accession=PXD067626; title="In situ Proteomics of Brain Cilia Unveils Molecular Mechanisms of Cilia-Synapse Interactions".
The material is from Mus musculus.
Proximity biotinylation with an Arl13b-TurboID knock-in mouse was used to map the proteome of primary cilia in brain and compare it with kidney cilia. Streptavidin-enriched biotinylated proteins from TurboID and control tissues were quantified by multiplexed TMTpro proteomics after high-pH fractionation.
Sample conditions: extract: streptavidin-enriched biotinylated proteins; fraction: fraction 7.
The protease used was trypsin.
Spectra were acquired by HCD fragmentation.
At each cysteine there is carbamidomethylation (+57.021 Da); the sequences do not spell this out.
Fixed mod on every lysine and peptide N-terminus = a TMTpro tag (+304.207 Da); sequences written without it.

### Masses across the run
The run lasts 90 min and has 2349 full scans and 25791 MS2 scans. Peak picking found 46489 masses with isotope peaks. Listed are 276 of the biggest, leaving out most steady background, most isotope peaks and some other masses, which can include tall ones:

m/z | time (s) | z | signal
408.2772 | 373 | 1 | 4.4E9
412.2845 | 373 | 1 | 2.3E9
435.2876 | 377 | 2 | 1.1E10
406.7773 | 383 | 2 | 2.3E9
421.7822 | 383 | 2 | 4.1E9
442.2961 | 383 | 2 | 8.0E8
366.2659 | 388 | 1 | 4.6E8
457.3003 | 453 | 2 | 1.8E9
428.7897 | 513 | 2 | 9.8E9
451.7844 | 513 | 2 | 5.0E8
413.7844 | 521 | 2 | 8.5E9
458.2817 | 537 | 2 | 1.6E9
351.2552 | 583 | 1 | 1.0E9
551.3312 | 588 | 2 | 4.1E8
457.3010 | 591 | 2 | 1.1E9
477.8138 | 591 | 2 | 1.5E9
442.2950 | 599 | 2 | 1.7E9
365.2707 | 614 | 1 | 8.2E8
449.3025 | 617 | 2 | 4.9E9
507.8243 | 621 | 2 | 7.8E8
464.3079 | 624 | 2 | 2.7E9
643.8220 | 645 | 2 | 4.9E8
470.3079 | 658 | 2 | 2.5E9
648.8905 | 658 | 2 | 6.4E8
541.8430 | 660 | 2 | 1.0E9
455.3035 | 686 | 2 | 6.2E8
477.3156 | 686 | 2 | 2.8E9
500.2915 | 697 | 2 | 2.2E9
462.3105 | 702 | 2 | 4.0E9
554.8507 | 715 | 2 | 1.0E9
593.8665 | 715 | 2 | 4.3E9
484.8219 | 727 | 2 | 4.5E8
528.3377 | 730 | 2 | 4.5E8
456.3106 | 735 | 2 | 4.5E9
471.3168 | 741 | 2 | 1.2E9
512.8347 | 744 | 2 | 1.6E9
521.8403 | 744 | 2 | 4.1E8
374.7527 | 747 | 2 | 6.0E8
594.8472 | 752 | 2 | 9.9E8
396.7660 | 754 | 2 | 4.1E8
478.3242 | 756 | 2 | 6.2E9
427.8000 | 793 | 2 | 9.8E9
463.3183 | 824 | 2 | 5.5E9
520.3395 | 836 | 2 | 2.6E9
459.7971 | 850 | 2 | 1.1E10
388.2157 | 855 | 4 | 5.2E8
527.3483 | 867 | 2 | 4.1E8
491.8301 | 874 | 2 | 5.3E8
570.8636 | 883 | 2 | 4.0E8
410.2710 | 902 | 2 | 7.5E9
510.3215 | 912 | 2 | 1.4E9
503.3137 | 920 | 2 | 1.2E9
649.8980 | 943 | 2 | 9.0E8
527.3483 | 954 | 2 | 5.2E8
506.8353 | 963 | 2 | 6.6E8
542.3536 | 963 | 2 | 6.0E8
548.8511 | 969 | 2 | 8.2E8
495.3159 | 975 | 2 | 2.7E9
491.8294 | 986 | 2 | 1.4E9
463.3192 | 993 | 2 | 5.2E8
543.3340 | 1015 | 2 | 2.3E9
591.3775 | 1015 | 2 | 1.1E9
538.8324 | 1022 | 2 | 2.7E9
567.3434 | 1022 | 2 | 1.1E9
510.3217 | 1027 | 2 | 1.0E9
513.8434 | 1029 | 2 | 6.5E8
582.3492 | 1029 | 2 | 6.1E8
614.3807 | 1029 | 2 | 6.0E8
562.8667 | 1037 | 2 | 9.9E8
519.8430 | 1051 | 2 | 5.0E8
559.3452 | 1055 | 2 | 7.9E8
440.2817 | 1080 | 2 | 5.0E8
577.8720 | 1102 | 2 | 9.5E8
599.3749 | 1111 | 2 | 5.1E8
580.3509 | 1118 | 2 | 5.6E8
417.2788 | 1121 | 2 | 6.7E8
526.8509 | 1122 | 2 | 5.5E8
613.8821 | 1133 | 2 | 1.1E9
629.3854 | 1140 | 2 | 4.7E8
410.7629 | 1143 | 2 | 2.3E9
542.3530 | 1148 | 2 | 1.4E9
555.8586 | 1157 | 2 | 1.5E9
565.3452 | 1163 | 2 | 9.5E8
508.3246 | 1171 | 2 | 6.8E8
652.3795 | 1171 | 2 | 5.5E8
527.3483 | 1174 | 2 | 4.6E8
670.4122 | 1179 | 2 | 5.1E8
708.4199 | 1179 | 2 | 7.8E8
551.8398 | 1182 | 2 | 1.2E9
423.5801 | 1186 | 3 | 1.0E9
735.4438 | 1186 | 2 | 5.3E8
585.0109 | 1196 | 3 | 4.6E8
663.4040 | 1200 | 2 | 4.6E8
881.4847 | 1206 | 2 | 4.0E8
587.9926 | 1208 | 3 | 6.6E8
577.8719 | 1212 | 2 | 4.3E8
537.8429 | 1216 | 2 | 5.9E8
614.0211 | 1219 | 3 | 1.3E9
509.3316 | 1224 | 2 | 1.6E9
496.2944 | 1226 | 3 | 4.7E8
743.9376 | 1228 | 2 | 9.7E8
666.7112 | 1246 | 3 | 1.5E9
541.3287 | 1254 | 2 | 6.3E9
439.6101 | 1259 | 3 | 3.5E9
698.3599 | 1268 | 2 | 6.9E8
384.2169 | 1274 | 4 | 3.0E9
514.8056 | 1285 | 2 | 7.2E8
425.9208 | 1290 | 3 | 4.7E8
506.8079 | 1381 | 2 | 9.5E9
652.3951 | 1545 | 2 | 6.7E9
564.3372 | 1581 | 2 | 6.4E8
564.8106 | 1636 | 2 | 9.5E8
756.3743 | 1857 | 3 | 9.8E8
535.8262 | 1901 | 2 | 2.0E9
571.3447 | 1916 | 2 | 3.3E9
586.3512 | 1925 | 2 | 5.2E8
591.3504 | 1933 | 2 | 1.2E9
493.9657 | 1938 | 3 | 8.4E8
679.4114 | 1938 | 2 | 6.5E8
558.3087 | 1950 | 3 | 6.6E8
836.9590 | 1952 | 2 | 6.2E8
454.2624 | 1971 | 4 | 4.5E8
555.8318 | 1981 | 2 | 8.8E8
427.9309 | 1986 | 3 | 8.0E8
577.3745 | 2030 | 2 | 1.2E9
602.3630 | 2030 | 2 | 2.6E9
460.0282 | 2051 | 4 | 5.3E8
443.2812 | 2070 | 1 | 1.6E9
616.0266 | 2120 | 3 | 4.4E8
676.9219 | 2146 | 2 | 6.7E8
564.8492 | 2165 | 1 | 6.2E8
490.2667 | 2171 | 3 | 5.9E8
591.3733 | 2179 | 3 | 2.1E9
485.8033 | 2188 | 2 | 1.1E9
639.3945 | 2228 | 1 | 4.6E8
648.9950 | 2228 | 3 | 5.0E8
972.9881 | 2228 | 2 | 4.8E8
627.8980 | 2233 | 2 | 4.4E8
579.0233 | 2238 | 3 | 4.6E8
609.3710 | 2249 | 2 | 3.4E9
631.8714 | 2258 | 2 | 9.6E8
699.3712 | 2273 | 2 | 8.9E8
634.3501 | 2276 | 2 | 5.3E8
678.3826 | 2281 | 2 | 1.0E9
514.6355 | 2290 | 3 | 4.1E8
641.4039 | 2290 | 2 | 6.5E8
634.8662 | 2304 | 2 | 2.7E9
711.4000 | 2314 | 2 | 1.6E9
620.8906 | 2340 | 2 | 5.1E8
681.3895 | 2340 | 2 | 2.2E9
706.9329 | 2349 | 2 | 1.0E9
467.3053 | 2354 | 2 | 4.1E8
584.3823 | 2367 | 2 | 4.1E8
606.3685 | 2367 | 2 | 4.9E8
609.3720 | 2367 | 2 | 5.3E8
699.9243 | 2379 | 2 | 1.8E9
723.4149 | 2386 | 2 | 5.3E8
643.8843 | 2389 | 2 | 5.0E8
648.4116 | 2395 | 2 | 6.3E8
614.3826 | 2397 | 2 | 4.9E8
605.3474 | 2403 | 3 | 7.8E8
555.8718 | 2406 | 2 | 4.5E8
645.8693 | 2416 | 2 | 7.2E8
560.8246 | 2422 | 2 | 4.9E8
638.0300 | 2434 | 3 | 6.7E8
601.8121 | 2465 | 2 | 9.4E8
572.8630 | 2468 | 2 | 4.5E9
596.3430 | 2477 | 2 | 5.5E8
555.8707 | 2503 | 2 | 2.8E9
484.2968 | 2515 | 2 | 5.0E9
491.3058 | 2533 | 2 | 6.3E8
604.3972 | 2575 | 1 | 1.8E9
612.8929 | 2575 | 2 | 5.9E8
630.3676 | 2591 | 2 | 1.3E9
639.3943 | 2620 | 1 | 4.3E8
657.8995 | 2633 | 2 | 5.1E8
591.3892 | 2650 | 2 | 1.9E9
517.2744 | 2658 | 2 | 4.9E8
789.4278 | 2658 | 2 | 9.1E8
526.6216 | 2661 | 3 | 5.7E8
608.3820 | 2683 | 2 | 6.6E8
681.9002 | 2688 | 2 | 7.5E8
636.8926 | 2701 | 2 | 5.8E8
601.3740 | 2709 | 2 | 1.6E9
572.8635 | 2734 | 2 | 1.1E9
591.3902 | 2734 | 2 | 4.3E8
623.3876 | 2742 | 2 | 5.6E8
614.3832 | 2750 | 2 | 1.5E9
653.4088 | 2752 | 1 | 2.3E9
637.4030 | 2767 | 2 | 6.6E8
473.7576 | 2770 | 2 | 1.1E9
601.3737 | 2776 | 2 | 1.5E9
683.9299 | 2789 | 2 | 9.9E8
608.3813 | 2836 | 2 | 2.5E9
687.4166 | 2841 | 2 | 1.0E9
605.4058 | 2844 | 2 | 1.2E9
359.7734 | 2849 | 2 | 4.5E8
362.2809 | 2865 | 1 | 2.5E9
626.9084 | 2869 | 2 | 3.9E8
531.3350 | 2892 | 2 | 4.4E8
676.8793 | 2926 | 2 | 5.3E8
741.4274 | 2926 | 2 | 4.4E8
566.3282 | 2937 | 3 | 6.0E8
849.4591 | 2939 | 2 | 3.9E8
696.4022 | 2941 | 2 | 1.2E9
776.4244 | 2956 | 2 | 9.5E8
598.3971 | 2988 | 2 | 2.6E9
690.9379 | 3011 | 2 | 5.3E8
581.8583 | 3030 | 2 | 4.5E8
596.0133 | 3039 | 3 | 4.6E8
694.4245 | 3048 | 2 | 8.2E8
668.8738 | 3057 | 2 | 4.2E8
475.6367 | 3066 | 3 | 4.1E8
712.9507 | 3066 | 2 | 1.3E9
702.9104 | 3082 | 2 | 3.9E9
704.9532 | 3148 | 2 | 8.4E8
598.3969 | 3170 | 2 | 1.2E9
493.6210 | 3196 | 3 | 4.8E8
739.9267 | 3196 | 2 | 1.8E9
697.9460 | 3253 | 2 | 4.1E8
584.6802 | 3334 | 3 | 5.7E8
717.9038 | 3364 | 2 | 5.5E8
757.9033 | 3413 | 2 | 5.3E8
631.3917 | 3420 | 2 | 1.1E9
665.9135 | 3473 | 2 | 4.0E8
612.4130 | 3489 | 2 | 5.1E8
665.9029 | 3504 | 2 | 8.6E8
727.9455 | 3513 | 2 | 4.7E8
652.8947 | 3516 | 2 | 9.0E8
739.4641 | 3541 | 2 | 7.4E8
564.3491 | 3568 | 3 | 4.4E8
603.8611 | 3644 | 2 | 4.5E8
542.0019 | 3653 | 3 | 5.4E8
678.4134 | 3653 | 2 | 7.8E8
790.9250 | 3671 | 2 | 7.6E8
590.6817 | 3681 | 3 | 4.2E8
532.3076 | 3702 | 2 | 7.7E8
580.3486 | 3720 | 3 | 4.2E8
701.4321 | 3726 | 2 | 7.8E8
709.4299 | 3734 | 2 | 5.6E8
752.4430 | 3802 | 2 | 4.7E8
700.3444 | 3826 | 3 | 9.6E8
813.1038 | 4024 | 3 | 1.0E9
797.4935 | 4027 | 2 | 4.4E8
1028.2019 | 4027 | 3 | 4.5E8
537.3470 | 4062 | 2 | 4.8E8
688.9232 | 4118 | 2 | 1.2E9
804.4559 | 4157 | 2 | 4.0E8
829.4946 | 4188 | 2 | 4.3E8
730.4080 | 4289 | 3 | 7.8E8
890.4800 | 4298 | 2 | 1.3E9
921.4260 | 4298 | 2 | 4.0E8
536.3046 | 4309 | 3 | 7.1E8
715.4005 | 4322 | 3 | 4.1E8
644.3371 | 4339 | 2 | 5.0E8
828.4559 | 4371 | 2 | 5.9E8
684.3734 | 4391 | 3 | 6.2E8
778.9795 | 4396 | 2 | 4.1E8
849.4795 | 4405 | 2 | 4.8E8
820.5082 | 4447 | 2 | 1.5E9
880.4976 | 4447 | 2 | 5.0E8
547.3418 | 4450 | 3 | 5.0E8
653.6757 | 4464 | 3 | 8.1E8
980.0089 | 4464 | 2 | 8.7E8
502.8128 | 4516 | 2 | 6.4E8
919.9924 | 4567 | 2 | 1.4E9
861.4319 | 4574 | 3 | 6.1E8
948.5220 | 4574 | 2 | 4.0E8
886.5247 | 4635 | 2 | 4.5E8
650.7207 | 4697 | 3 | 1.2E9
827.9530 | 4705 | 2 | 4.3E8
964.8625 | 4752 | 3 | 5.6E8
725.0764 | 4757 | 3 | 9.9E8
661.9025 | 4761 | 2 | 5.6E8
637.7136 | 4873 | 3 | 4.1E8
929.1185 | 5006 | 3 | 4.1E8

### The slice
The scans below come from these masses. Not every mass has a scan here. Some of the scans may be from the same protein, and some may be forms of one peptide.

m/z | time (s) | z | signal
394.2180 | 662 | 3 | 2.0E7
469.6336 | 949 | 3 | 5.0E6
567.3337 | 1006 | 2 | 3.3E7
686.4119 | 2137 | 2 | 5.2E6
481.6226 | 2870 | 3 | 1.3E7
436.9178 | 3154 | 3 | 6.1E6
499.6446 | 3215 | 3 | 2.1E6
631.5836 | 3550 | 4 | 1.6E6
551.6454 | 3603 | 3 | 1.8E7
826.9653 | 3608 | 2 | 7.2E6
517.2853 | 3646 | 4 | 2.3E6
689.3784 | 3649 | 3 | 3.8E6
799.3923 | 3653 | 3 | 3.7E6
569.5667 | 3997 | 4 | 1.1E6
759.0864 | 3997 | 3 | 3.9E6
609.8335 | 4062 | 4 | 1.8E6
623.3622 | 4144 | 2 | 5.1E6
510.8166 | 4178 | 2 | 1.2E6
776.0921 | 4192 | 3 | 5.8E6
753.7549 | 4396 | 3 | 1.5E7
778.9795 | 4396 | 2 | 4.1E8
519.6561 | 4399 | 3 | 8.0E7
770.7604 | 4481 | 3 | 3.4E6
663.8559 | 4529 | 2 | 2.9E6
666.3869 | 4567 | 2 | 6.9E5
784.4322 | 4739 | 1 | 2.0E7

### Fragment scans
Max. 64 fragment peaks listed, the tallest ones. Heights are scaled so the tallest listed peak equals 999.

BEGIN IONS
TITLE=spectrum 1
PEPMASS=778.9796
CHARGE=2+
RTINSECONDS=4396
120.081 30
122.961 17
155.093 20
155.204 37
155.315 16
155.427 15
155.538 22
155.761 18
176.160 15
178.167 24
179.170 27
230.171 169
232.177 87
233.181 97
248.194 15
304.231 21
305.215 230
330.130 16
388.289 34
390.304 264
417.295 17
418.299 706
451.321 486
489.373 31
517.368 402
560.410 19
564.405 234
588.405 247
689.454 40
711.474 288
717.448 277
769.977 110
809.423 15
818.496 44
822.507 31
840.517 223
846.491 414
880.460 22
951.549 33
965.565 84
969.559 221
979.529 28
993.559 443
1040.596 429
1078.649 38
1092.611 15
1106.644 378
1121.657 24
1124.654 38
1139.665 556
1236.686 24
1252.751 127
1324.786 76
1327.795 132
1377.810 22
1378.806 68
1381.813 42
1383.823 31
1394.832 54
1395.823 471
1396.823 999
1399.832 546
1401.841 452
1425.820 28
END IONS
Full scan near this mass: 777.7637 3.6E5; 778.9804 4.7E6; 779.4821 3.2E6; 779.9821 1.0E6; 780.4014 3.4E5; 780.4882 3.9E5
Identified fragments:
- 451.321: y1
- 564.405: y2
- 711.474: y3
- 840.517: y4
- 969.559: y5
- 1040.596: y6
- 1139.665: y7
- 418.299: b1
- 517.368: b2
- 588.405: b3
- 717.448: b4
- 846.491: b5
- 993.559: b6
- 1106.644: b7
- 822.507: y4-H2O
- 951.549: y5-H2O
- 1121.657: y7-H2O
- 390.304: a1
- 489.373: a2
- 560.410: a3
- 689.454: a4
- 818.496: a5
- 965.565: a6
- 1078.649: a7
- 769.977: precursor-H2O++
- 330.130: internal-AEE
- 120.081: imm. F
- 305.215: tag ion
Interpretation: IVAEEFLK (confident)
Source protein: Actin-related protein 2/3 complex subunit 4 (Arpc4, P59999)

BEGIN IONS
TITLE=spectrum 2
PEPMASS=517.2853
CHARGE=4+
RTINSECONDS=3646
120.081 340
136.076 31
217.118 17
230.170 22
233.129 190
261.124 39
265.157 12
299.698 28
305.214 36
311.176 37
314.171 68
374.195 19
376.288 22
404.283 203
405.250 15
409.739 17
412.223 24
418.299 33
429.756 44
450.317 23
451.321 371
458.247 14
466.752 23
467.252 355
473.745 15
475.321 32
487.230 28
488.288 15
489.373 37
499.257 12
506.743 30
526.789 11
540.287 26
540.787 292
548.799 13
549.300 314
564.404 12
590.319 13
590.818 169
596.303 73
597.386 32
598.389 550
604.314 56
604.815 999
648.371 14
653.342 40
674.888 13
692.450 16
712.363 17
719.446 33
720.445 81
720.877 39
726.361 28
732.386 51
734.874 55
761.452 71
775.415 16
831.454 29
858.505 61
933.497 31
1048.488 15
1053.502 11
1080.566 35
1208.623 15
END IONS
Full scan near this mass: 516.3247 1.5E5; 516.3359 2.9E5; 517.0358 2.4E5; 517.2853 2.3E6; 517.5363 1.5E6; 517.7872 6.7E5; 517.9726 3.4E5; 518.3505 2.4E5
Identified fragments:
- 451.321: y1
- 598.389: y2
- 299.698: y2++
- 761.452: y3
- 858.505: y4
- 429.756: y4++
- 409.739: b4++
- 933.497: b5
- 467.252: b5++
- 1080.566: b6
- 540.787: b6++
- 1208.623: b7
- 604.815: b7++
- 653.342: b8++
- 734.874: b9++
- 458.247: b5-H2O++
- 596.303: b7-NH3++
- 726.361: b9-NH3++
- 233.129: internal-PY-CO
- 261.124: internal-PY
- 120.081: imm. F
- 136.076: imm. Y
- 305.214: tag ion
Interpretation: REVEDFQPYFK (confident)
Source protein: Peroxiredoxin-like 2A (Prxl2a, Q9CYH2)

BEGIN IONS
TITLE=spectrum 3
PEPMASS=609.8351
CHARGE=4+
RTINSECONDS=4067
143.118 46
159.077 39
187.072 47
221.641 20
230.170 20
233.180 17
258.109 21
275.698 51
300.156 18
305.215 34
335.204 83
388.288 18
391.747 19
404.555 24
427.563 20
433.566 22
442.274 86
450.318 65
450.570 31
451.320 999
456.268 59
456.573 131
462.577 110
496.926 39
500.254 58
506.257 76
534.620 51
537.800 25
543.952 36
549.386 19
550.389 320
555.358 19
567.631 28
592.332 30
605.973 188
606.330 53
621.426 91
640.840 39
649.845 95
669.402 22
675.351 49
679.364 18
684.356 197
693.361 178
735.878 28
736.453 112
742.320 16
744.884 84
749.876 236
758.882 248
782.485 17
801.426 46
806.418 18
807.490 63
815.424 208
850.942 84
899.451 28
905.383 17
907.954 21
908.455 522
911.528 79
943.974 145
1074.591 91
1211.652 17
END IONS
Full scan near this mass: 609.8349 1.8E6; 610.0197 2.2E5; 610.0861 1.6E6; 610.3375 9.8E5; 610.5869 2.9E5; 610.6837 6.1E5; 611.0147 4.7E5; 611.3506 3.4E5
Identified fragments:
- 451.320: y1
- 550.389: y2
- 275.698: y2++
- 621.426: y3
- 736.453: y4
- 807.490: y5
- 442.274: b1
- 221.641: b1++
- 555.358: b2
- 669.402: b3
- 335.204: b3++
- 782.485: b4
- 391.747: b4++
- 911.528: b5
- 456.268: b5++
- 1074.591: b6
- 537.800: b6++
- 1211.652: b7
- 606.330: b7++
- 404.555: b7+++
- 649.845: b8++
- 433.566: b8+++
- 693.361: b9++
- 462.577: b9+++
- 758.882: b10++
- 506.257: b10+++
- 815.424: b11++
- 543.952: b11+++
- 850.942: b12++
- 567.631: b12+++
- 908.455: b13++
- 605.973: b13+++
- 943.974: b14++
- 640.840: b8-H2O++
- 684.356: b9-H2O++
- 749.876: b10-H2O++
- 806.418: b11-H2O++
- 899.451: b13-H2O++
- 159.077: internal-AD-CO
- 187.072: internal-AD
- 258.109: internal-ADA
- 300.156: internal-IAD
- 305.215: tag ion
Interpretation: HLNLEYHSSMIADAVK (confident)
Source protein: Isocitrate dehydrogenase [NAD] subunit, mitochondrial (Idh3b, Q91VA7)

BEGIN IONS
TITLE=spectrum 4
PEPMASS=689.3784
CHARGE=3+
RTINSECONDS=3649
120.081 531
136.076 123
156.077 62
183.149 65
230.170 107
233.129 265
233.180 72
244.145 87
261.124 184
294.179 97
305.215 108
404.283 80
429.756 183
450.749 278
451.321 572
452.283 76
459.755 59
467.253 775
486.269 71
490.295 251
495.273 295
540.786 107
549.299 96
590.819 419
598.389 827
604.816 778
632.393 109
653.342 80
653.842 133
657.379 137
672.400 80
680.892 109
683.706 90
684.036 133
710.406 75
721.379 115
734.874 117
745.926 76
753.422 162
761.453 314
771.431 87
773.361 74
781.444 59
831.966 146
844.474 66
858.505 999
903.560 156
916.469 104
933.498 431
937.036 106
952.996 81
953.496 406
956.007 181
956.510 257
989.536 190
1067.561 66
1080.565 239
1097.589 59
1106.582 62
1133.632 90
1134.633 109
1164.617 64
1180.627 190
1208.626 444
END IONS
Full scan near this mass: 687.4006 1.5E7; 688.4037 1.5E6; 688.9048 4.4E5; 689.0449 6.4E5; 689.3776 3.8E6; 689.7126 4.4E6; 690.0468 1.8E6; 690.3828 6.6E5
Same neutral mass as scan 2, at another charge and at about the same time. Shared peaks include scan 2's b7++, b8++, b9++, y1, y2, y3, y4 and y4++.
Identified fragments:
- 451.321: y1
- 598.389: y2
- 761.453: y3
- 858.505: y4
- 429.756: y4++
- 1133.632: y6
- 933.498: b5
- 467.253: b5++
- 1080.565: b6
- 540.786: b6++
- 1208.626: b7
- 604.816: b7++
- 653.342: b8++
- 734.874: b9++
- 672.400: b3-NH3
- 916.469: b5-NH3
- 1180.627: a7
- 683.706: precursor-NH3+++
- 233.129: internal-PY-CO
- 261.124: internal-PY
- 120.081: imm. F
- 136.076: imm. Y
- 305.215: tag ion
- 684.036: precursor-NH3+++ 13C
- 1134.633: y6 13C
Interpretation: REVEDFQPYFK (confident)
Source protein: Peroxiredoxin-like 2A (Prxl2a, Q9CYH2)

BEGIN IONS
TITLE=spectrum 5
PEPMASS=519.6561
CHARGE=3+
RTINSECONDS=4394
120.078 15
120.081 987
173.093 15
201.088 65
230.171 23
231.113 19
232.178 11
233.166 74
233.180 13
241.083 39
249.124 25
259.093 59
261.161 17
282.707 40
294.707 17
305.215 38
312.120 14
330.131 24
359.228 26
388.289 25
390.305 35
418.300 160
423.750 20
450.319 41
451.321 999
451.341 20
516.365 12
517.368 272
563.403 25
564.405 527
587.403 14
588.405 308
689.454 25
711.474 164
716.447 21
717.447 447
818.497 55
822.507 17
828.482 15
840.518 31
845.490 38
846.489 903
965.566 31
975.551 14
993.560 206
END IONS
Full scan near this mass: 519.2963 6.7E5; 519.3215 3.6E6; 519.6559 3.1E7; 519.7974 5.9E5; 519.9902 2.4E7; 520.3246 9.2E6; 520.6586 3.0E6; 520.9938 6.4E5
Same neutral mass as scan 1, in a different charge state and at about the same time. Shared peaks include scan 1's b3, b4, b5, b6, y1, y2, y3 and y4.
Identified fragments:
- 451.321: y1
- 564.405: y2
- 282.707: y2++
- 711.474: y3
- 840.518: y4
- 418.300: b1
- 517.368: b2
- 588.405: b3
- 717.447: b4
- 846.489: b5
- 993.560: b6
- 822.507: y4-H2O
- 828.482: b5-H2O
- 975.551: b6-H2O
- 390.305: a1
- 689.454: a4
- 818.497: a5
- 965.566: a6
- 173.093: internal-AE-CO
- 201.088: internal-AE
- 233.166: internal-FL-CO
- 241.083: internal-EE-H2O
- 259.093: internal-EE
- 261.161: internal-FL
- 312.120: internal-AEE-H2O
- 330.131: internal-AEE
- 120.081: imm. F
- 305.215: tag ion
Interpretation: IVAEEFLK (confident)
Source protein: Actin-related protein 2/3 complex subunit 4 (Arpc4, P59999)

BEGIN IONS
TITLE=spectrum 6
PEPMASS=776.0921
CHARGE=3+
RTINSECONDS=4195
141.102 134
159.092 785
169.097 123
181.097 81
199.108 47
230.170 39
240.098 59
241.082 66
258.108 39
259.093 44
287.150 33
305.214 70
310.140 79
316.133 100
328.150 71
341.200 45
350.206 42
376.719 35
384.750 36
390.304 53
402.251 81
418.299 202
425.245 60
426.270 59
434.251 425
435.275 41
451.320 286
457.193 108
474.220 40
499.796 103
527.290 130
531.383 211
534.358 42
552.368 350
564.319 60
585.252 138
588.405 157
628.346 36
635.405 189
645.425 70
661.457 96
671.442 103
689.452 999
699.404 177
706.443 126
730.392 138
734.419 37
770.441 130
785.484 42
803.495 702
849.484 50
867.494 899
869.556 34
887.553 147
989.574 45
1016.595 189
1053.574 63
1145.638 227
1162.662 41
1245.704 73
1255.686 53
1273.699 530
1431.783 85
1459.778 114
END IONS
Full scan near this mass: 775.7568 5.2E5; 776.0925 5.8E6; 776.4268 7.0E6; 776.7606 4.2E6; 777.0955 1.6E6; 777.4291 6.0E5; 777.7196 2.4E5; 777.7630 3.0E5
Identified fragments:
- 451.320: y1
- 552.368: y2
- 699.404: y3
- 350.206: y3++
- 770.441: y4
- 867.494: y5
- 434.251: y5++
- 1053.574: y6
- 527.290: y6++
- 418.299: b1
- 531.383: b2
- 588.405: b3
- 689.452: b4
- 887.553: b6
- 1016.595: b7
- 1145.638: b8
- 1273.699: b9
- 1459.778: b10
- 534.358: y2-H2O
- 635.405: y3-CH4SO
- 341.200: y3-H2O++
- 706.443: y4-CH4SO
- 376.719: y4-H2O++
- 803.495: y5-CH4SO
- 849.484: y5-H2O
- 402.251: y5-CH4SO++
- 425.245: y5-H2O++
- 989.574: y6-CH4SO
- 671.442: b4-H2O
- 1255.686: b9-H2O
- 390.304: a1
- 661.457: a4
- 1245.704: a9
- 1431.783: a10
- 141.102: internal-PA-CO
- 169.097: internal-PA
- 181.097: internal-TP-H2O
- 199.108: internal-TP
- 240.098: internal-EQ-H2O
- 241.082: internal-EE-H2O
- 258.108: internal-EQ
- 259.093: internal-EE
- 310.140: internal-PTE-H2O
- 316.133: internal-PAM(ox)
- 328.150: internal-PTE
- 457.193: internal-PTEE
- 585.252: internal-PTEEQ
- 159.092: imm. W
- 305.214: tag ion
Interpretation: LLGTPTEEQWPAM(ox)TK (confident)
Source protein: Cyclin-dependent kinase 5 (Cdk5, P49615)

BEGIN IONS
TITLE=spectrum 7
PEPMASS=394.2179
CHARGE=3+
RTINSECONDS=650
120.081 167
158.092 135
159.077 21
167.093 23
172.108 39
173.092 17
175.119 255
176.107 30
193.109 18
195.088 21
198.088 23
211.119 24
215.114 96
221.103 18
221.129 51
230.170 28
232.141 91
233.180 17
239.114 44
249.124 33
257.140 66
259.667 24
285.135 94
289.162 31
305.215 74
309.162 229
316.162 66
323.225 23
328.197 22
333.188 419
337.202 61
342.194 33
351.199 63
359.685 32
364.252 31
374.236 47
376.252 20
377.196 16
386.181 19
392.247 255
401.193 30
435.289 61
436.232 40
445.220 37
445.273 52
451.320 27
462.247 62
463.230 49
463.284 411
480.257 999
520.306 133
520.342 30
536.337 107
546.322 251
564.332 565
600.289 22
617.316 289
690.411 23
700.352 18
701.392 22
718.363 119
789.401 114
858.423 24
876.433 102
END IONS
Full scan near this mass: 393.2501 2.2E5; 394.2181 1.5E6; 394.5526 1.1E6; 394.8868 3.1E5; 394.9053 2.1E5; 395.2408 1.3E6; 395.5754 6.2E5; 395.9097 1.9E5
Identified fragments:
- 175.119: y1
- 232.141: y2
- 333.188: y3
- 480.257: y4
- 617.316: y5
- 309.162: y5++
- 718.363: y6
- 359.685: y6++
- 789.401: y7
- 392.247: b1
- 463.284: b2
- 564.332: b3
- 701.392: b4
- 351.199: b4++
- 158.092: y1-NH3
- 215.114: y2-NH3
- 316.162: y3-NH3
- 462.247: y4-H2O
- 463.230: y4-NH3
- 600.289: y5-NH3
- 700.352: y6-H2O
- 445.273: b2-H2O
- 546.322: b3-H2O
- 342.194: b4-H2O++
- 364.252: a1
- 435.289: a2
- 536.337: a3
- 159.077: internal-TG
- 173.092: internal-AT
- 211.119: internal-TH-CO
- 221.103: internal-TH-H2O
- 221.129: internal-FT-CO
- 239.114: internal-TH
- 249.124: internal-FT
- 257.140: internal-HF-CO
- 285.135: internal-HF
- 386.181: internal-THF
- 120.081: imm. F
- 305.215: tag ion
Interpretation: SATHFTGR (confident)
Source protein: NAD(P)H-hydrate epimerase (Naxe, Q8K4Z3)

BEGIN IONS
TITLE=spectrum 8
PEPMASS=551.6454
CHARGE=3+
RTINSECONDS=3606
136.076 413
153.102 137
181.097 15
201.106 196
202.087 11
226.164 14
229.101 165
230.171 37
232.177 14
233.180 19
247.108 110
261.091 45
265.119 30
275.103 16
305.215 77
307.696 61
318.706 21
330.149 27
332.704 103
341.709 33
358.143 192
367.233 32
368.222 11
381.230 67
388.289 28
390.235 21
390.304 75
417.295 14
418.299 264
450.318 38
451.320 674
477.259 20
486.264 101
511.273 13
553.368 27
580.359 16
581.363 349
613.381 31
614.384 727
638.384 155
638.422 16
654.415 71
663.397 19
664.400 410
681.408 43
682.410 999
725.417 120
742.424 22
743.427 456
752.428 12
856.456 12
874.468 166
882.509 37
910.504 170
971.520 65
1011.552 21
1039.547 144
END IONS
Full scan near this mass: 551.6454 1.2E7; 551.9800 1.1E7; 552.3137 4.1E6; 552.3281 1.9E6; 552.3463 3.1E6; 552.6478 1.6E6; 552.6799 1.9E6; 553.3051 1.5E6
Identified fragments:
- 451.320: y1
- 226.164: y1++
- 614.384: y2
- 307.696: y2++
- 743.427: y3
- 874.468: y4
- 971.520: y5
- 486.264: y5++
- 418.299: b1
- 581.363: b2
- 682.410: b3
- 910.504: b5
- 1039.547: b6
- 725.417: y3-H2O
- 856.456: y4-H2O
- 477.259: y5-H2O++
- 664.400: b3-H2O
- 390.304: a1
- 553.368: a2
- 654.415: a3
- 882.509: a5
- 1011.552: a6
- 201.106: internal-PM-CO
- 229.101: internal-PM
- 247.108: internal-YT-H2O
- 261.091: internal-ME
- 265.119: internal-YT
- 330.149: internal-TPM
- 358.143: internal-PME
- 136.076: imm. Y
- 305.215: tag ion
Interpretation: IYTPMEYK (confident)
Source protein: Isocitrate dehydrogenase [NAD] subunit, mitochondrial (Idh3b, Q91VA7)

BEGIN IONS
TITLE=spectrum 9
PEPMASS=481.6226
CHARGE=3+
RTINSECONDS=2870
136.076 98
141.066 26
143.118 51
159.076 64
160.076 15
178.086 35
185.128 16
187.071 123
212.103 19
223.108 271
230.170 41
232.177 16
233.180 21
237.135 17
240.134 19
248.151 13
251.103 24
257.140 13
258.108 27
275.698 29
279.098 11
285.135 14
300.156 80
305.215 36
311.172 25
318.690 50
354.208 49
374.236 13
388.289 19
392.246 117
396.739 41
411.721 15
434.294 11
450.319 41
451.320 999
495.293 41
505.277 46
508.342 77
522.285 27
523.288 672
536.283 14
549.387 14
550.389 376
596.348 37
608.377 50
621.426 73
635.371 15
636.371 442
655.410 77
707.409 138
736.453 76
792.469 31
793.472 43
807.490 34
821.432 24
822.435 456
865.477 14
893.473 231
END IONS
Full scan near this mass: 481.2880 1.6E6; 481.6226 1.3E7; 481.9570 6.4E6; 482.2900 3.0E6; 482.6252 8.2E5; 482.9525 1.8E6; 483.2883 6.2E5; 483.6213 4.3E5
Relative to scan 3, the neutral mass is about 993.47 Da lighter. The peaks in common include that scan's y1, y2, y2++, y3, y4 and y5.
Identified fragments:
- 451.320: y1
- 550.389: y2
- 275.698: y2++
- 621.426: y3
- 736.453: y4
- 807.490: y5
- 392.246: b1
- 523.288: b2
- 636.371: b3
- 707.409: b4
- 822.435: b5
- 893.473: b6
- 434.294: y1-NH3
- 505.277: b2-H2O
- 495.293: a2
- 608.377: a3
- 865.477: a6
- 159.076: internal-AD-CO
- 185.128: internal-IA
- 187.071: internal-AD
- 258.108: internal-ADA
- 300.156: internal-IAD
- 305.215: tag ion
Interpretation: SMIADAVK (confident)
Source protein: Isocitrate dehydrogenase [NAD] subunit, mitochondrial (Idh3b, Q91VA7)

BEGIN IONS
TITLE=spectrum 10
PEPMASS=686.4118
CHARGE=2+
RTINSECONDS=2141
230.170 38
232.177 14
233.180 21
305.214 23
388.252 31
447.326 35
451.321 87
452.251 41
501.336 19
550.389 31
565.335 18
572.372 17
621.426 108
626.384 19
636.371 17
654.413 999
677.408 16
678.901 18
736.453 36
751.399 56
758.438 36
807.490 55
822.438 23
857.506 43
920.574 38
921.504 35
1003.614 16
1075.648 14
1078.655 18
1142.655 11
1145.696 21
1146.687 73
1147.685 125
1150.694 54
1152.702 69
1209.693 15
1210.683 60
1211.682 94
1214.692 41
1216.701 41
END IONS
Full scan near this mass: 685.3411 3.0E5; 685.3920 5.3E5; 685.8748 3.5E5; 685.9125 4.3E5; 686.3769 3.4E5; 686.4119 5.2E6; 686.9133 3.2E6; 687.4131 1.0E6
Compared with scan 9, this peptide measures about 71.04 Da lighter. Recurring here: scan 9's y1, y2, y3, y4 and y5. Moved by the same mass: that scan's b2 to 452.251 (b1 here), b3 to 565.335 (b2 here), b4 to 636.371 (b3 here), b5 to 751.399 (b4 here), b6 to 822.438 (b5 here).
Identified fragments:
- 451.321: y1
- 550.389: y2
- 621.426: y3
- 736.453: y4
- 807.490: y5
- 920.574: y6
- 452.251: b1
- 565.335: b2
- 636.371: b3
- 751.399: b4
- 822.438: b5
- 921.504: b6
- 501.336: b2-CH4SO
- 572.372: b3-CH4SO
- 758.438: b5-CH4SO
- 857.506: b6-CH4SO
- 654.413: precursor-CH4SO++
- 677.408: precursor-H2O++
- 305.214: tag ion
Interpretation: M(ox)IADAVK (confident)
Source protein: Isocitrate dehydrogenase [NAD] subunit, mitochondrial (Idh3b, Q91VA7)

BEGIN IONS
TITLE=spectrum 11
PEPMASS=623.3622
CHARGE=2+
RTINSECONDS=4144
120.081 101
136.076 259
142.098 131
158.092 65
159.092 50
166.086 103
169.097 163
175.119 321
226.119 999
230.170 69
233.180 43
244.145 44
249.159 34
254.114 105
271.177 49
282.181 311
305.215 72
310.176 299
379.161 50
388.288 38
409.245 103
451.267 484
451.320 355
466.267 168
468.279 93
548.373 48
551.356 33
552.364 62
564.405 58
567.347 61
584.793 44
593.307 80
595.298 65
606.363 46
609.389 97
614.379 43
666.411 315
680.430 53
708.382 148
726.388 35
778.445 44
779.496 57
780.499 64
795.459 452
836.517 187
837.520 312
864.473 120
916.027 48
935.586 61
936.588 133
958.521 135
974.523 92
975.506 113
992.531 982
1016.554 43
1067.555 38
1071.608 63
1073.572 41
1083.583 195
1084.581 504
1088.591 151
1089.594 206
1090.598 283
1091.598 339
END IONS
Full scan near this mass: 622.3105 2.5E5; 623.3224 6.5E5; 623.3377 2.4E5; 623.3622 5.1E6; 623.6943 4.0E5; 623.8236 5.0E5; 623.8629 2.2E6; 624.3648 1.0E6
Identified fragments:
- 175.119: y1
- 451.267: y3
- 778.445: y6
- 468.279: b1
- 567.347: b2
- 680.430: b3
- 795.459: b4
- 958.521: b5
- 1071.608: b6
- 158.092: y1-NH3
- 271.177: y2-NH3
- 136.076: imm. Y
- 305.215: tag ion
Interpretation: YVLDYLR (confident)
Source protein: BTB/POZ domain-containing protein KCTD8 (Kctd8, Q50H33)

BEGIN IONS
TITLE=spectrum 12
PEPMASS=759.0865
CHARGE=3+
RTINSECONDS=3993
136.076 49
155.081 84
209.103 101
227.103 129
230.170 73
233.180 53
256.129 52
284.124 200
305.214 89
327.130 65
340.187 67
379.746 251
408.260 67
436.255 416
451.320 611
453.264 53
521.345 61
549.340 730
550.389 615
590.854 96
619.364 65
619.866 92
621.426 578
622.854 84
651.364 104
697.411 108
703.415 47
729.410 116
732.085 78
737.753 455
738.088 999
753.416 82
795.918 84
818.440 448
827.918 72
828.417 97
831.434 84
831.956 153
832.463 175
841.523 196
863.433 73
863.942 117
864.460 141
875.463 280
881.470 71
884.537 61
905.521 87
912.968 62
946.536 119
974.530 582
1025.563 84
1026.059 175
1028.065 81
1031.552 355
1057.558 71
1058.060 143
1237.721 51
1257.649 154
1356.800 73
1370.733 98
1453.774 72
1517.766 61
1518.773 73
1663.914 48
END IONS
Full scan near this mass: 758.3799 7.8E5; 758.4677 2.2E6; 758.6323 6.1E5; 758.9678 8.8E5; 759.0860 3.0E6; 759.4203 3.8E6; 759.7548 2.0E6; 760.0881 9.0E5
Identified fragments:
- 451.320: y1
- 550.389: y2
- 621.426: y3
- 379.746: y4++
- 905.521: y5
- 453.264: y5++
- 622.854: y8++
- 651.364: y9++
- 729.410: y11++
- 436.255: b1
- 549.340: b2
- 703.415: b4
- 818.440: b5
- 875.463: b6
- 974.530: b7
- 1031.552: b8
- 1257.649: b10
- 1370.733: b11
- 1517.766: b12
- 827.918: b13++
- 863.433: b14++
- 912.968: b15++
- 841.523: y5-CH4SO
- 590.854: y8-CH4SO++
- 1237.721: y9-CH4SO
- 619.364: y9-CH4SO++
- 697.411: y11-CH4SO++
- 1453.774: b12-CH4SO
- 408.260: a1
- 521.345: a2
- 946.536: a7
- 737.753: precursor-CH4SO+++
- 753.416: precursor-NH3+++
- 155.081: internal-PG
- 209.103: internal-HA
- 227.103: internal-PE
- 284.124: internal-GPE
- 327.130: internal-PGDG
- 340.187: internal-PEL
- 305.214: tag ion
- 619.866: y9-CH4SO++ 13C
- 738.088: precursor-CH4SO+++ 13C
- 828.417: b13++ 13C
- 863.942: b14++ 13C
- 1518.773: b12 13C
Interpretation: MLPGDGVGPELM(ox)HAVK (confident)
Source protein: Isocitrate dehydrogenase [NAD] subunit, mitochondrial (Idh3b, Q91VA7)

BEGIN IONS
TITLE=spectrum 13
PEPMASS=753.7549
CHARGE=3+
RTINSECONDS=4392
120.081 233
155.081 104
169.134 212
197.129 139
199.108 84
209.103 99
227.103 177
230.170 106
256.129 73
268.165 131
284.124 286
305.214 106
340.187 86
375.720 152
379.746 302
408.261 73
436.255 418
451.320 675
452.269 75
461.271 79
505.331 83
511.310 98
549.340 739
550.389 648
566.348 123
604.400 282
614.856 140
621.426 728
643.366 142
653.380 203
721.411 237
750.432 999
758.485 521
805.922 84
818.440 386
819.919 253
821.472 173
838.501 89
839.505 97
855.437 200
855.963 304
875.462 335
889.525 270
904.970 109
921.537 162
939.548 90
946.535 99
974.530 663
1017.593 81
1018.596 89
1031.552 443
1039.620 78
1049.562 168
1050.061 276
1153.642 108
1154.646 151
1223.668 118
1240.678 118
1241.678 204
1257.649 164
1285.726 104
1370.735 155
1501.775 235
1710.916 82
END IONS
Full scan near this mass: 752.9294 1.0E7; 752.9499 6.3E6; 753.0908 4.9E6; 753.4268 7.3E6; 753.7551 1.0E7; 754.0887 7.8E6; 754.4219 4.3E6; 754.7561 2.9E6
Compared with scan 12, this peptide measures about 15.99 Da lighter. The peaks in common include that scan's b7, b8, b10, b11, y1, y2, y3 and y4++. Moved by the same mass, divided by the ion's charge: that scan's b12 to 1501.775, b13++ to 819.919, b14++ to 855.437, b15++ to 904.970, y5 to 889.525.
Identified fragments:
- 451.320: y1
- 550.389: y2
- 621.426: y3
- 758.485: y4
- 379.746: y4++
- 889.525: y5
- 614.856: y8++
- 1285.726: y9
- 643.366: y9++
- 721.411: y11++
- 1710.916: y14
- 855.963: y14++
- 436.255: b1
- 549.340: b2
- 818.440: b5
- 875.462: b6
- 974.530: b7
- 1031.552: b8
- 1257.649: b10
- 1370.735: b11
- 1501.775: b12
- 819.919: b13++
- 855.437: b14++
- 904.970: b15++
- 604.400: y3-NH3
- 408.261: a1
- 946.535: a7
- 155.081: internal-PG
- 199.108: internal-PE-CO
- 209.103: internal-HA
- 227.103: internal-PE
- 268.165: internal-LPG
- 284.124: internal-GPE
- 340.187: internal-PEL
- 305.214: tag ion
Interpretation: MLPGDGVGPELMHAVK (confident)
Source protein: Isocitrate dehydrogenase [NAD] subunit, mitochondrial (Idh3b, Q91VA7)

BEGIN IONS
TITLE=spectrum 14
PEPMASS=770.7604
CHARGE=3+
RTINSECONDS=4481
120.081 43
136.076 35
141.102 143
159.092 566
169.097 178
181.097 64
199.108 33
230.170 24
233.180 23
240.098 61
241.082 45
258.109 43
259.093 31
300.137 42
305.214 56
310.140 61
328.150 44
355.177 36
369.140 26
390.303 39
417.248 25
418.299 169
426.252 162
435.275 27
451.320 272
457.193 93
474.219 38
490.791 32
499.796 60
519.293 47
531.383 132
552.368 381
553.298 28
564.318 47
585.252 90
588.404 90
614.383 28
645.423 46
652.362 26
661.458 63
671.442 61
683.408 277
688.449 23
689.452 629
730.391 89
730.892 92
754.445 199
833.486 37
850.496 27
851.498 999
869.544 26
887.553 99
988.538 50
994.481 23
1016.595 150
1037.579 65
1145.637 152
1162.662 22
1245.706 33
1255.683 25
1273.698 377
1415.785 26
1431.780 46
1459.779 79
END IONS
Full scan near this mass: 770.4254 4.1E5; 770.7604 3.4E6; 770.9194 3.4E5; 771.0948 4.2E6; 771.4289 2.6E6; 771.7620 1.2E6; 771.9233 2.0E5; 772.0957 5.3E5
Relative to scan 6, this peptide measures about 16.00 Da lighter. Shared peaks include that scan's b4, b6, b7, b8, b9, b10, y1 and y2. Shifted by that mass, divided by the ion's charge: that scan's y3 to 683.408, y4 to 754.445, y5 to 851.498, y5++ to 426.252, y6 to 1037.579.
Identified fragments:
- 451.320: y1
- 552.368: y2
- 683.408: y3
- 754.445: y4
- 851.498: y5
- 426.252: y5++
- 1037.579: y6
- 519.293: y6++
- 418.299: b1
- 531.383: b2
- 588.404: b3
- 689.452: b4
- 887.553: b6
- 1016.595: b7
- 1145.637: b8
- 1273.698: b9
- 1459.779: b10
- 833.486: y5-H2O
- 417.248: y5-H2O++
- 671.442: b4-H2O
- 869.544: b6-H2O
- 1255.683: b9-H2O
- 390.303: a1
- 661.458: a4
- 1245.706: a9
- 1431.780: a10
- 141.102: internal-PA-CO
- 169.097: internal-PA
- 181.097: internal-TP-H2O
- 199.108: internal-TP
- 240.098: internal-EQ-H2O
- 241.082: internal-EE-H2O
- 258.109: internal-EQ
- 259.093: internal-EE
- 300.137: internal-PAM
- 310.140: internal-PTE-H2O
- 328.150: internal-PTE
- 355.177: internal-WPA
- 457.193: internal-PTEE
- 585.252: internal-PTEEQ
- 159.092: imm. W
- 305.214: tag ion
Interpretation: LLGTPTEEQWPAMTK (confident)
Source protein: Cyclin-dependent kinase 5 (Cdk5, P49615)

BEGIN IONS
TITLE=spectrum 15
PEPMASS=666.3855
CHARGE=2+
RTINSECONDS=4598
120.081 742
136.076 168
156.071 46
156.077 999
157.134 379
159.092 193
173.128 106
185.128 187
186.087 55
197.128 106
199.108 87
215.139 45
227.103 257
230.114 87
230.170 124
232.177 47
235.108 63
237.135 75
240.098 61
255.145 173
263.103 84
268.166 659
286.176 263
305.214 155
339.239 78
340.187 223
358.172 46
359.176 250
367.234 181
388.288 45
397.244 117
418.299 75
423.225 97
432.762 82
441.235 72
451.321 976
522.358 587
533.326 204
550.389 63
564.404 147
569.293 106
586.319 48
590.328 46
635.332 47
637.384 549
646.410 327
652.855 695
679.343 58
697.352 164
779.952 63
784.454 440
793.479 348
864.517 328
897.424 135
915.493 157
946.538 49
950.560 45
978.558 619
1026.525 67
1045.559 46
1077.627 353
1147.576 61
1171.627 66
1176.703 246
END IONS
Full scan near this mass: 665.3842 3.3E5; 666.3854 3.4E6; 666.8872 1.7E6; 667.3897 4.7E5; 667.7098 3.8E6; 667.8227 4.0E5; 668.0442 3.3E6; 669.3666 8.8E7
Identified fragments:
- 156.077: y1
- 255.145: y2
- 418.299: b1
- 533.326: b2
- 646.410: b3
- 793.479: b4
- 864.517: b5
- 978.558: b6
- 1077.627: b7
- 1176.703: b8
- 237.135: y2-H2O
- 950.560: a6
- 120.081: imm. F
- 305.214: tag ion
Interpretation: LDLFANVVH (confident)
Source protein: Isocitrate dehydrogenase [NAD] subunit, mitochondrial (Idh3b, Q91VA7)

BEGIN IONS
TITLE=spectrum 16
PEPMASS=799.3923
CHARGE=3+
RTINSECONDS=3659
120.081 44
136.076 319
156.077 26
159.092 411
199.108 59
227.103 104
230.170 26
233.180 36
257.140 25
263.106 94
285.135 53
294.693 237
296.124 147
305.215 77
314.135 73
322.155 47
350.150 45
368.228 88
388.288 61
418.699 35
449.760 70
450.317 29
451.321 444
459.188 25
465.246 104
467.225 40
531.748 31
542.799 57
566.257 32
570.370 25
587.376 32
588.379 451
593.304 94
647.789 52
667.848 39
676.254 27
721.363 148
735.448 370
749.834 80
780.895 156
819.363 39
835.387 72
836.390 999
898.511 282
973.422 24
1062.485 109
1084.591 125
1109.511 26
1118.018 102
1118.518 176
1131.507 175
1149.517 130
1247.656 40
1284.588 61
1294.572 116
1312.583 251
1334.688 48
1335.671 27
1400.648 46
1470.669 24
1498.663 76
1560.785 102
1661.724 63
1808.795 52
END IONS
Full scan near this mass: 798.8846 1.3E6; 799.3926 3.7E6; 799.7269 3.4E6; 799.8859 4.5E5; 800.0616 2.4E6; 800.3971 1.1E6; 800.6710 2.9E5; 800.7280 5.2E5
Identified fragments:
- 451.321: y1
- 588.379: y2
- 294.693: y2++
- 735.448: y3
- 368.228: y3++
- 898.511: y4
- 449.760: y4++
- 1084.591: y5
- 542.799: y5++
- 1247.656: y6
- 1334.688: y7
- 667.848: y7++
- 1560.785: y9
- 780.895: y9++
- 465.246: b1
- 593.304: b2
- 721.363: b3
- 836.390: b4
- 1062.485: b6
- 1149.517: b7
- 1312.583: b8
- 1498.663: b9
- 1661.724: b10
- 1808.795: b11
- 973.422: b12++
- 570.370: y2-H2O
- 819.363: b4-NH3
- 1131.507: b7-H2O
- 1294.572: b8-H2O
- 1284.588: a8
- 1470.669: a9
- 199.108: internal-PE-CO
- 227.103: internal-PE
- 257.140: internal-FH-CO
- 285.135: internal-FH
- 296.124: internal-PES-H2O
- 314.135: internal-PES
- 322.155: internal-YW-CO
- 350.150: internal-YW
- 120.081: imm. F
- 136.076: imm. Y
- 159.092: imm. W
- 305.215: tag ion
Interpretation: CQQDPESYWYFHK (confident)
Source protein: MMS19 nucleotide excision repair protein homolog (Mms19, Q9D071)

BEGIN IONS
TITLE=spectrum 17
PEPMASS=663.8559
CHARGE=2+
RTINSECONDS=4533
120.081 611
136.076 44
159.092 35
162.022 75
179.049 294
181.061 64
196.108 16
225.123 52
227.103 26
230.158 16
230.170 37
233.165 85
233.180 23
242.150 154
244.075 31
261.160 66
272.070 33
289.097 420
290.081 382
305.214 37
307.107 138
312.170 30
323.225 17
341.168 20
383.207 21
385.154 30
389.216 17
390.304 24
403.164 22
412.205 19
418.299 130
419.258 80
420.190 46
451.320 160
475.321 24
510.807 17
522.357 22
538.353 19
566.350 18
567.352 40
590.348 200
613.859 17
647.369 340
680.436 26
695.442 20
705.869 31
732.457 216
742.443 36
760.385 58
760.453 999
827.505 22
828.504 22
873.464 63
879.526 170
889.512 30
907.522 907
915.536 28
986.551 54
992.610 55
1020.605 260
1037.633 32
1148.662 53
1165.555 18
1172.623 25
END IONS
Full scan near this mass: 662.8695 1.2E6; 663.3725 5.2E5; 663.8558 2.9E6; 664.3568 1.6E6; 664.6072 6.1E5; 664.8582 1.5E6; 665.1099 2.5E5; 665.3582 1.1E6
Identified fragments:
- 179.049: y1
- 307.107: y2
- 420.190: y3
- 418.299: b1
- 475.321: b2
- 590.348: b3
- 647.369: b4
- 760.453: b5
- 907.522: b6
- 1020.605: b7
- 1148.662: b8
- 289.097: y2-H2O
- 290.081: y2-NH3
- 403.164: y3-NH3
- 742.443: b5-H2O
- 889.512: b6-H2O
- 390.304: a1
- 732.457: a5
- 879.526: a6
- 992.610: a7
- 233.165: internal-LF-CO
- 242.150: internal-LQ
- 261.160: internal-LF
- 389.216: internal-FLQ
- 120.081: imm. F
- 305.214: tag ion
Interpretation: LGDGLFLQC (confident)
Source protein: Isocitrate dehydrogenase [NAD] subunit, mitochondrial (Idh3b, Q91VA7) (or a close relative)

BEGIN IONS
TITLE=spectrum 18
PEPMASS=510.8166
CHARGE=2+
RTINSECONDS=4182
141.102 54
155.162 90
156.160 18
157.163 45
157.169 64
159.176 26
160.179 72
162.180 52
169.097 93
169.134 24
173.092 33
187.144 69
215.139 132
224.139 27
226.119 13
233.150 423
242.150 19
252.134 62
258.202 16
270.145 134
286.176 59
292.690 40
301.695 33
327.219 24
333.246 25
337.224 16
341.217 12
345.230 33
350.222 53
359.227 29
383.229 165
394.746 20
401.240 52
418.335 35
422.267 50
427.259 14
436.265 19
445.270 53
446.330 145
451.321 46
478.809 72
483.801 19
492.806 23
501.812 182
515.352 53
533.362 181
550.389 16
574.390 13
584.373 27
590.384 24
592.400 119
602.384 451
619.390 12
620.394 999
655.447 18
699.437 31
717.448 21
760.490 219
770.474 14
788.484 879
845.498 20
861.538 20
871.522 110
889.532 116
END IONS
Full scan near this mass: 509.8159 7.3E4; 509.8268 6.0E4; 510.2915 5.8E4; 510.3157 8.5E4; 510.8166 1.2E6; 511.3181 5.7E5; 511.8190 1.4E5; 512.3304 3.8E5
Identified fragments:
- 233.150: y2
- 401.240: y4
- 620.394: b3
- 717.448: b4
- 788.484: b5
- 889.532: b6
- 215.139: y2-H2O
- 286.176: y3-H2O
- 383.229: y4-H2O
- 602.384: b3-H2O
- 699.437: b4-H2O
- 770.474: b5-H2O
- 871.522: b6-H2O
- 592.400: a3
- 760.490: a5
- 861.538: a6
- 501.812: precursor-H2O++
- 141.102: internal-PA-CO
- 169.097: internal-PA
- 173.092: internal-AT
- 252.134: internal-TPA-H2O
- 270.145: internal-TPA
Interpretation: LTTPATL (probable)
Source protein: Protein rogdi homolog (Rogdi, Q3TDK6)

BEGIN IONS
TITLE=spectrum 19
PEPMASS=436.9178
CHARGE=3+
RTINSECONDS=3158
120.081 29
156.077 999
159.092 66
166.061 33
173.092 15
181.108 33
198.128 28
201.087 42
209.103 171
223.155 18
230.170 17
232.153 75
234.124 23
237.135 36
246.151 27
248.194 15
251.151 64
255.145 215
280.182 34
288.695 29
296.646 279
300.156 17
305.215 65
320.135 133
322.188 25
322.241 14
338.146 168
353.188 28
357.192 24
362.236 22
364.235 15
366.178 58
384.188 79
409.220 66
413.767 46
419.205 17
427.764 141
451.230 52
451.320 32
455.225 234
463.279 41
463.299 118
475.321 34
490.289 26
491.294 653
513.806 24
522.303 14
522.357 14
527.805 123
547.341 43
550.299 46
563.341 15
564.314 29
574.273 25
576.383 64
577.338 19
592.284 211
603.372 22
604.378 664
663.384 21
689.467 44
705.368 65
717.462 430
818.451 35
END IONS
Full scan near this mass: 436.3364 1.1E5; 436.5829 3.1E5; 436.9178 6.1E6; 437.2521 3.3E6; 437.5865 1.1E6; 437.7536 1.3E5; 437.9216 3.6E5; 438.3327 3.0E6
Identified fragments:
- 156.077: y1
- 255.145: y2
- 384.188: y3
- 455.225: y4
- 592.284: y5
- 296.646: y5++
- 705.368: y6
- 353.188: y6++
- 818.451: y7
- 491.294: b1
- 604.378: b2
- 717.462: b3
- 427.764: b4++
- 463.279: b5++
- 527.805: b6++
- 577.338: b7++
- 237.135: y2-H2O
- 366.178: y3-H2O
- 574.273: y5-H2O
- 463.299: a1
- 576.383: a2
- 689.467: a3
- 173.092: internal-AE-CO
- 181.108: internal-HA-CO
- 201.087: internal-AE
- 209.103: internal-HA
- 223.155: internal-LH-CO
- 251.151: internal-LH
- 300.156: internal-AEV
- 320.135: internal-HAE-H2O
- 322.188: internal-LHA
- 338.146: internal-HAE
- 364.235: internal-LLH
- 451.230: internal-LHAE
- 159.092: imm. W
- 305.215: tag ion
Interpretation: WLLHAEVH (confident)
Source protein: Protein rogdi homolog (Rogdi, Q3TDK6)

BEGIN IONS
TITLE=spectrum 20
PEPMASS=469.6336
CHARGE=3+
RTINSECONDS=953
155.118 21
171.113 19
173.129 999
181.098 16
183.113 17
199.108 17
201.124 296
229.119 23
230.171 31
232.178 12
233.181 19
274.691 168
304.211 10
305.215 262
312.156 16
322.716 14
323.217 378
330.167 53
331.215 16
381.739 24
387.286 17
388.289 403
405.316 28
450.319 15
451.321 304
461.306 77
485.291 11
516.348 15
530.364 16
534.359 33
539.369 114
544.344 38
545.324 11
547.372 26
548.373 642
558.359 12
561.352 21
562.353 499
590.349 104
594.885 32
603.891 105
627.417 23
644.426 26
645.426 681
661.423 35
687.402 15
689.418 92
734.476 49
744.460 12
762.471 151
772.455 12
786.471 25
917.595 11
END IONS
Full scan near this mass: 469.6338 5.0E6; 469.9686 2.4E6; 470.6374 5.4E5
Identified fragments:
- 451.321: y1
- 548.373: y2
- 274.691: y2++
- 645.426: y3
- 323.217: y3++
- 461.306: b2
- 661.423: b4
- 762.471: b5
- 530.364: y2-H2O
- 627.417: y3-H2O
- 744.460: b5-H2O
- 734.476: a5
- 171.113: internal-TP-CO
- 173.129: internal-SL-CO
- 181.098: internal-TP-H2O
- 183.113: internal-SL-H2O
- 199.108: internal-TP
- 201.124: internal-SL
- 305.215: tag ion
Interpretation: VGSLTPPK (likely); else ILNVDPK (unlikely)
More than one peptide fits the precursor and some of the fragments.

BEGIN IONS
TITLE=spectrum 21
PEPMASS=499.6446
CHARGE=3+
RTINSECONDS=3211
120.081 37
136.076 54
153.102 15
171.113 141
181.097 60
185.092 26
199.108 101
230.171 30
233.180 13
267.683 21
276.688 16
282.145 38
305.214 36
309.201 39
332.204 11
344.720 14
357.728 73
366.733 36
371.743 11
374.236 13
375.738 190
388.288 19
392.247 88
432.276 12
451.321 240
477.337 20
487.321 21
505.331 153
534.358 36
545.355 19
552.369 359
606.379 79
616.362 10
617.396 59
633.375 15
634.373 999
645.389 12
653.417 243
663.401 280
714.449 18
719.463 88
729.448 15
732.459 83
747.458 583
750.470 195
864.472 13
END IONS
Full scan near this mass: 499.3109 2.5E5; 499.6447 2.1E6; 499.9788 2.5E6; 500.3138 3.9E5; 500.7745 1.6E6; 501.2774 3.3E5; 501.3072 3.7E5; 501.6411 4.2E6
Identified fragments:
- 451.321: y1
- 552.369: y2
- 276.688: y2++
- 653.417: y3
- 750.470: y4
- 375.738: y4++
- 432.276: y5++
- 392.247: b1
- 505.331: b2
- 634.373: b3
- 747.458: b4
- 534.358: y2-H2O
- 267.683: y2-H2O++
- 732.459: y4-H2O
- 366.733: y4-H2O++
- 487.321: b2-H2O
- 616.362: b3-H2O
- 729.448: b4-H2O
- 477.337: a2
- 606.379: a3
- 719.463: a4
- 171.113: internal-PT-CO
- 181.097: internal-PT-H2O
- 199.108: internal-PT
- 305.214: tag ion
Interpretation: SLELPTTK (confident)
Source protein: Cysteine and histidine-rich domain-containing protein 1 (Chordc1, Q9D1P4)

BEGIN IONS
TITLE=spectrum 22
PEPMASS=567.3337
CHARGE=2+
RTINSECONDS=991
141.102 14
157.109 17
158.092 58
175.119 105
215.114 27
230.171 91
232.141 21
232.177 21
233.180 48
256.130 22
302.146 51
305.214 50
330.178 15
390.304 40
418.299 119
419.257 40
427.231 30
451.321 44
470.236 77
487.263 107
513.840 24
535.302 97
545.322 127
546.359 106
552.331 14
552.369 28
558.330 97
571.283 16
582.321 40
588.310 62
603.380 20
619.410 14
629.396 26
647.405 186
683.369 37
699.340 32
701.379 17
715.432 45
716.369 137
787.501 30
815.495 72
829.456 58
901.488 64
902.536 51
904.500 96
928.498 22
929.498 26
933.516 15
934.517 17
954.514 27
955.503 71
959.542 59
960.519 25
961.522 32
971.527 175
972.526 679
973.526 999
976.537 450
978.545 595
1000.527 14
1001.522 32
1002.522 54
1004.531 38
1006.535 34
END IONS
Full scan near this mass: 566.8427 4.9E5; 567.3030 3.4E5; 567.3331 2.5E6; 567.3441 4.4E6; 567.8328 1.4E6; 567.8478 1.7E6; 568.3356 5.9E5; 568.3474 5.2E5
Identified fragments:
- 175.119: y1
- 232.141: y2
- 487.263: y5
- 588.310: y6
- 716.369: y7
- 418.299: b1
- 546.359: b2
- 647.405: b3
- 815.495: b5
- 959.542: b7
- 157.109: y1-H2O
- 158.092: y1-NH3
- 215.114: y2-NH3
- 302.146: y3-NH3
- 470.236: y5-NH3
- 571.283: y6-NH3
- 699.340: y7-NH3
- 629.396: b3-H2O
- 390.304: a1
- 619.410: a3
- 787.501: a5
- 558.330: precursor-H2O++
- 256.130: internal-PAS
- 305.214: tag ion
Interpretation: LQTPASGR (confident)
Source protein: Peroxiredoxin-like 2A (Prxl2a, Q9CYH2)

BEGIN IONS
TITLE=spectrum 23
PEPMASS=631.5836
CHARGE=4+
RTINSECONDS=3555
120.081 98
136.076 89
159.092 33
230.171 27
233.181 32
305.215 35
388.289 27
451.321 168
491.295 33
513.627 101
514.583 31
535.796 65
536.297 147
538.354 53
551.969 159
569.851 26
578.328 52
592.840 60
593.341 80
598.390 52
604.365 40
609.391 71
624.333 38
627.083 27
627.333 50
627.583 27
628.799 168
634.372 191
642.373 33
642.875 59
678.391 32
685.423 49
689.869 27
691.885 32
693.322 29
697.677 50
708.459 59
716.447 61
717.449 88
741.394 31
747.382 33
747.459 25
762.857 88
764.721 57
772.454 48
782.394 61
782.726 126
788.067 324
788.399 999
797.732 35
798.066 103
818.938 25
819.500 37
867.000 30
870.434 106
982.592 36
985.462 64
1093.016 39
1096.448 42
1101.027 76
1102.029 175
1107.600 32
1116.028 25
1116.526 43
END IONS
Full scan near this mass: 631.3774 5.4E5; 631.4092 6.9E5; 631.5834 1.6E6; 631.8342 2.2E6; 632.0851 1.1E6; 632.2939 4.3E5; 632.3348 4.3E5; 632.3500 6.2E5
Identified fragments:
- 451.321: y1
- 598.390: y2
- 685.423: y3
- 772.454: y4
- 982.592: y6
- 569.851: y7++
- 634.372: y8++
- 691.885: y9++
- 513.627: y10+++
- 551.969: y11+++
- 491.295: b1
- 578.328: b2
- 741.394: b3
- 870.434: b4
- 985.462: b5
- 628.799: b7++
- 693.322: b8++
- 514.583: b9+++
- 818.938: y11-NH3++
- 762.857: b9-NH3++
- 627.083: precursor-H2O++++
- 627.333: precursor-NH3++++
- 120.081: imm. F
- 136.076: imm. Y
- 159.092: imm. W
- 305.215: tag ion
- 627.583: precursor-NH3++++ 13C
Interpretation: WSYEDRDERPLSSFK (confident)
Source protein: MMS19 nucleotide excision repair protein homolog (Mms19, Q9D071)

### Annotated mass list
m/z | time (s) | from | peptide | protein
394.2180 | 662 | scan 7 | SATHFTGR | Naxe
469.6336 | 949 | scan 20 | VGSLTPPK (uncertain) | -
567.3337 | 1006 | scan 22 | LQTPASGR | Prxl2a
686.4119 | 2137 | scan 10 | M(ox)IADAVK | Idh3b
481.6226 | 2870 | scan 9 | SMIADAVK | Idh3b
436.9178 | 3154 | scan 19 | WLLHAEVH | Rogdi
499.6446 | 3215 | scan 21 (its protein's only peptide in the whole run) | SLELPTTK | Chordc1 (rests on one peptide)
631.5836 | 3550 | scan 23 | WSYEDRDERPLSSFK | Mms19
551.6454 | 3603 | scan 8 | IYTPMEYK | Idh3b
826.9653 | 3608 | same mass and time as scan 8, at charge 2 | IYTPMEYK | Idh3b
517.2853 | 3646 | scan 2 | REVEDFQPYFK | Prxl2a
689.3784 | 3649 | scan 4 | REVEDFQPYFK | Prxl2a
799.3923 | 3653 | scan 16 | CQQDPESYWYFHK | Mms19
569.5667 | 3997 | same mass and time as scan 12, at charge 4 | MLPGDGVGPELM(ox)HAVK | Idh3b
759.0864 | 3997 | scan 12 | MLPGDGVGPELM(ox)HAVK | Idh3b
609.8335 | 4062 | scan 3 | HLNLEYHSSMIADAVK | Idh3b
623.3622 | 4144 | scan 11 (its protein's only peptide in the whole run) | YVLDYLR | Kctd8 (rests on one peptide)
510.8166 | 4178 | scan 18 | LTTPATL | Rogdi
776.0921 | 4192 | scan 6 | LLGTPTEEQWPAM(ox)TK | Cdk5
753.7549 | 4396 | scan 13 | MLPGDGVGPELMHAVK | Idh3b
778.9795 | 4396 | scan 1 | IVAEEFLK | Arpc4
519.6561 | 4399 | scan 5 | IVAEEFLK | Arpc4
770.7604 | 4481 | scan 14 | LLGTPTEEQWPAMTK | Cdk5
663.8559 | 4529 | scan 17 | LGDGLFLQC | Idh3b (or a close relative)
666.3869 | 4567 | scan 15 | LDLFANVVH | Idh3b
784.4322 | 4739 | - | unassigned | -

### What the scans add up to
- Scans 2, 4 and 22: 2 peptides of Peroxiredoxin-like 2A (Prxl2a, Q9CYH2). These scans cover residues 108-118 and 210-217 of its 218 residues.
- Scans 3, 8, 9, 10, 12, 13, 15 and 17: 7 peptides of Isocitrate dehydrogenase [NAD] subunit, mitochondrial (Idh3b, Q91VA7). These scans cover residues 52-67, 114-121, 135-143, 223-231 and 334-349 of its 384 residues. 1 of the peptides could also come from a close relative.
- Scans 16 and 23: 2 peptides of MMS19 nucleotide excision repair protein homolog (Mms19, Q9D071). These scans cover residues 428-442 and 610-622 of its 1031 residues.
- Scans 18 and 19: 2 peptides of Protein rogdi homolog (Rogdi, Q3TDK6). These scans cover residues 21-28 and 160-166 of its 287 residues.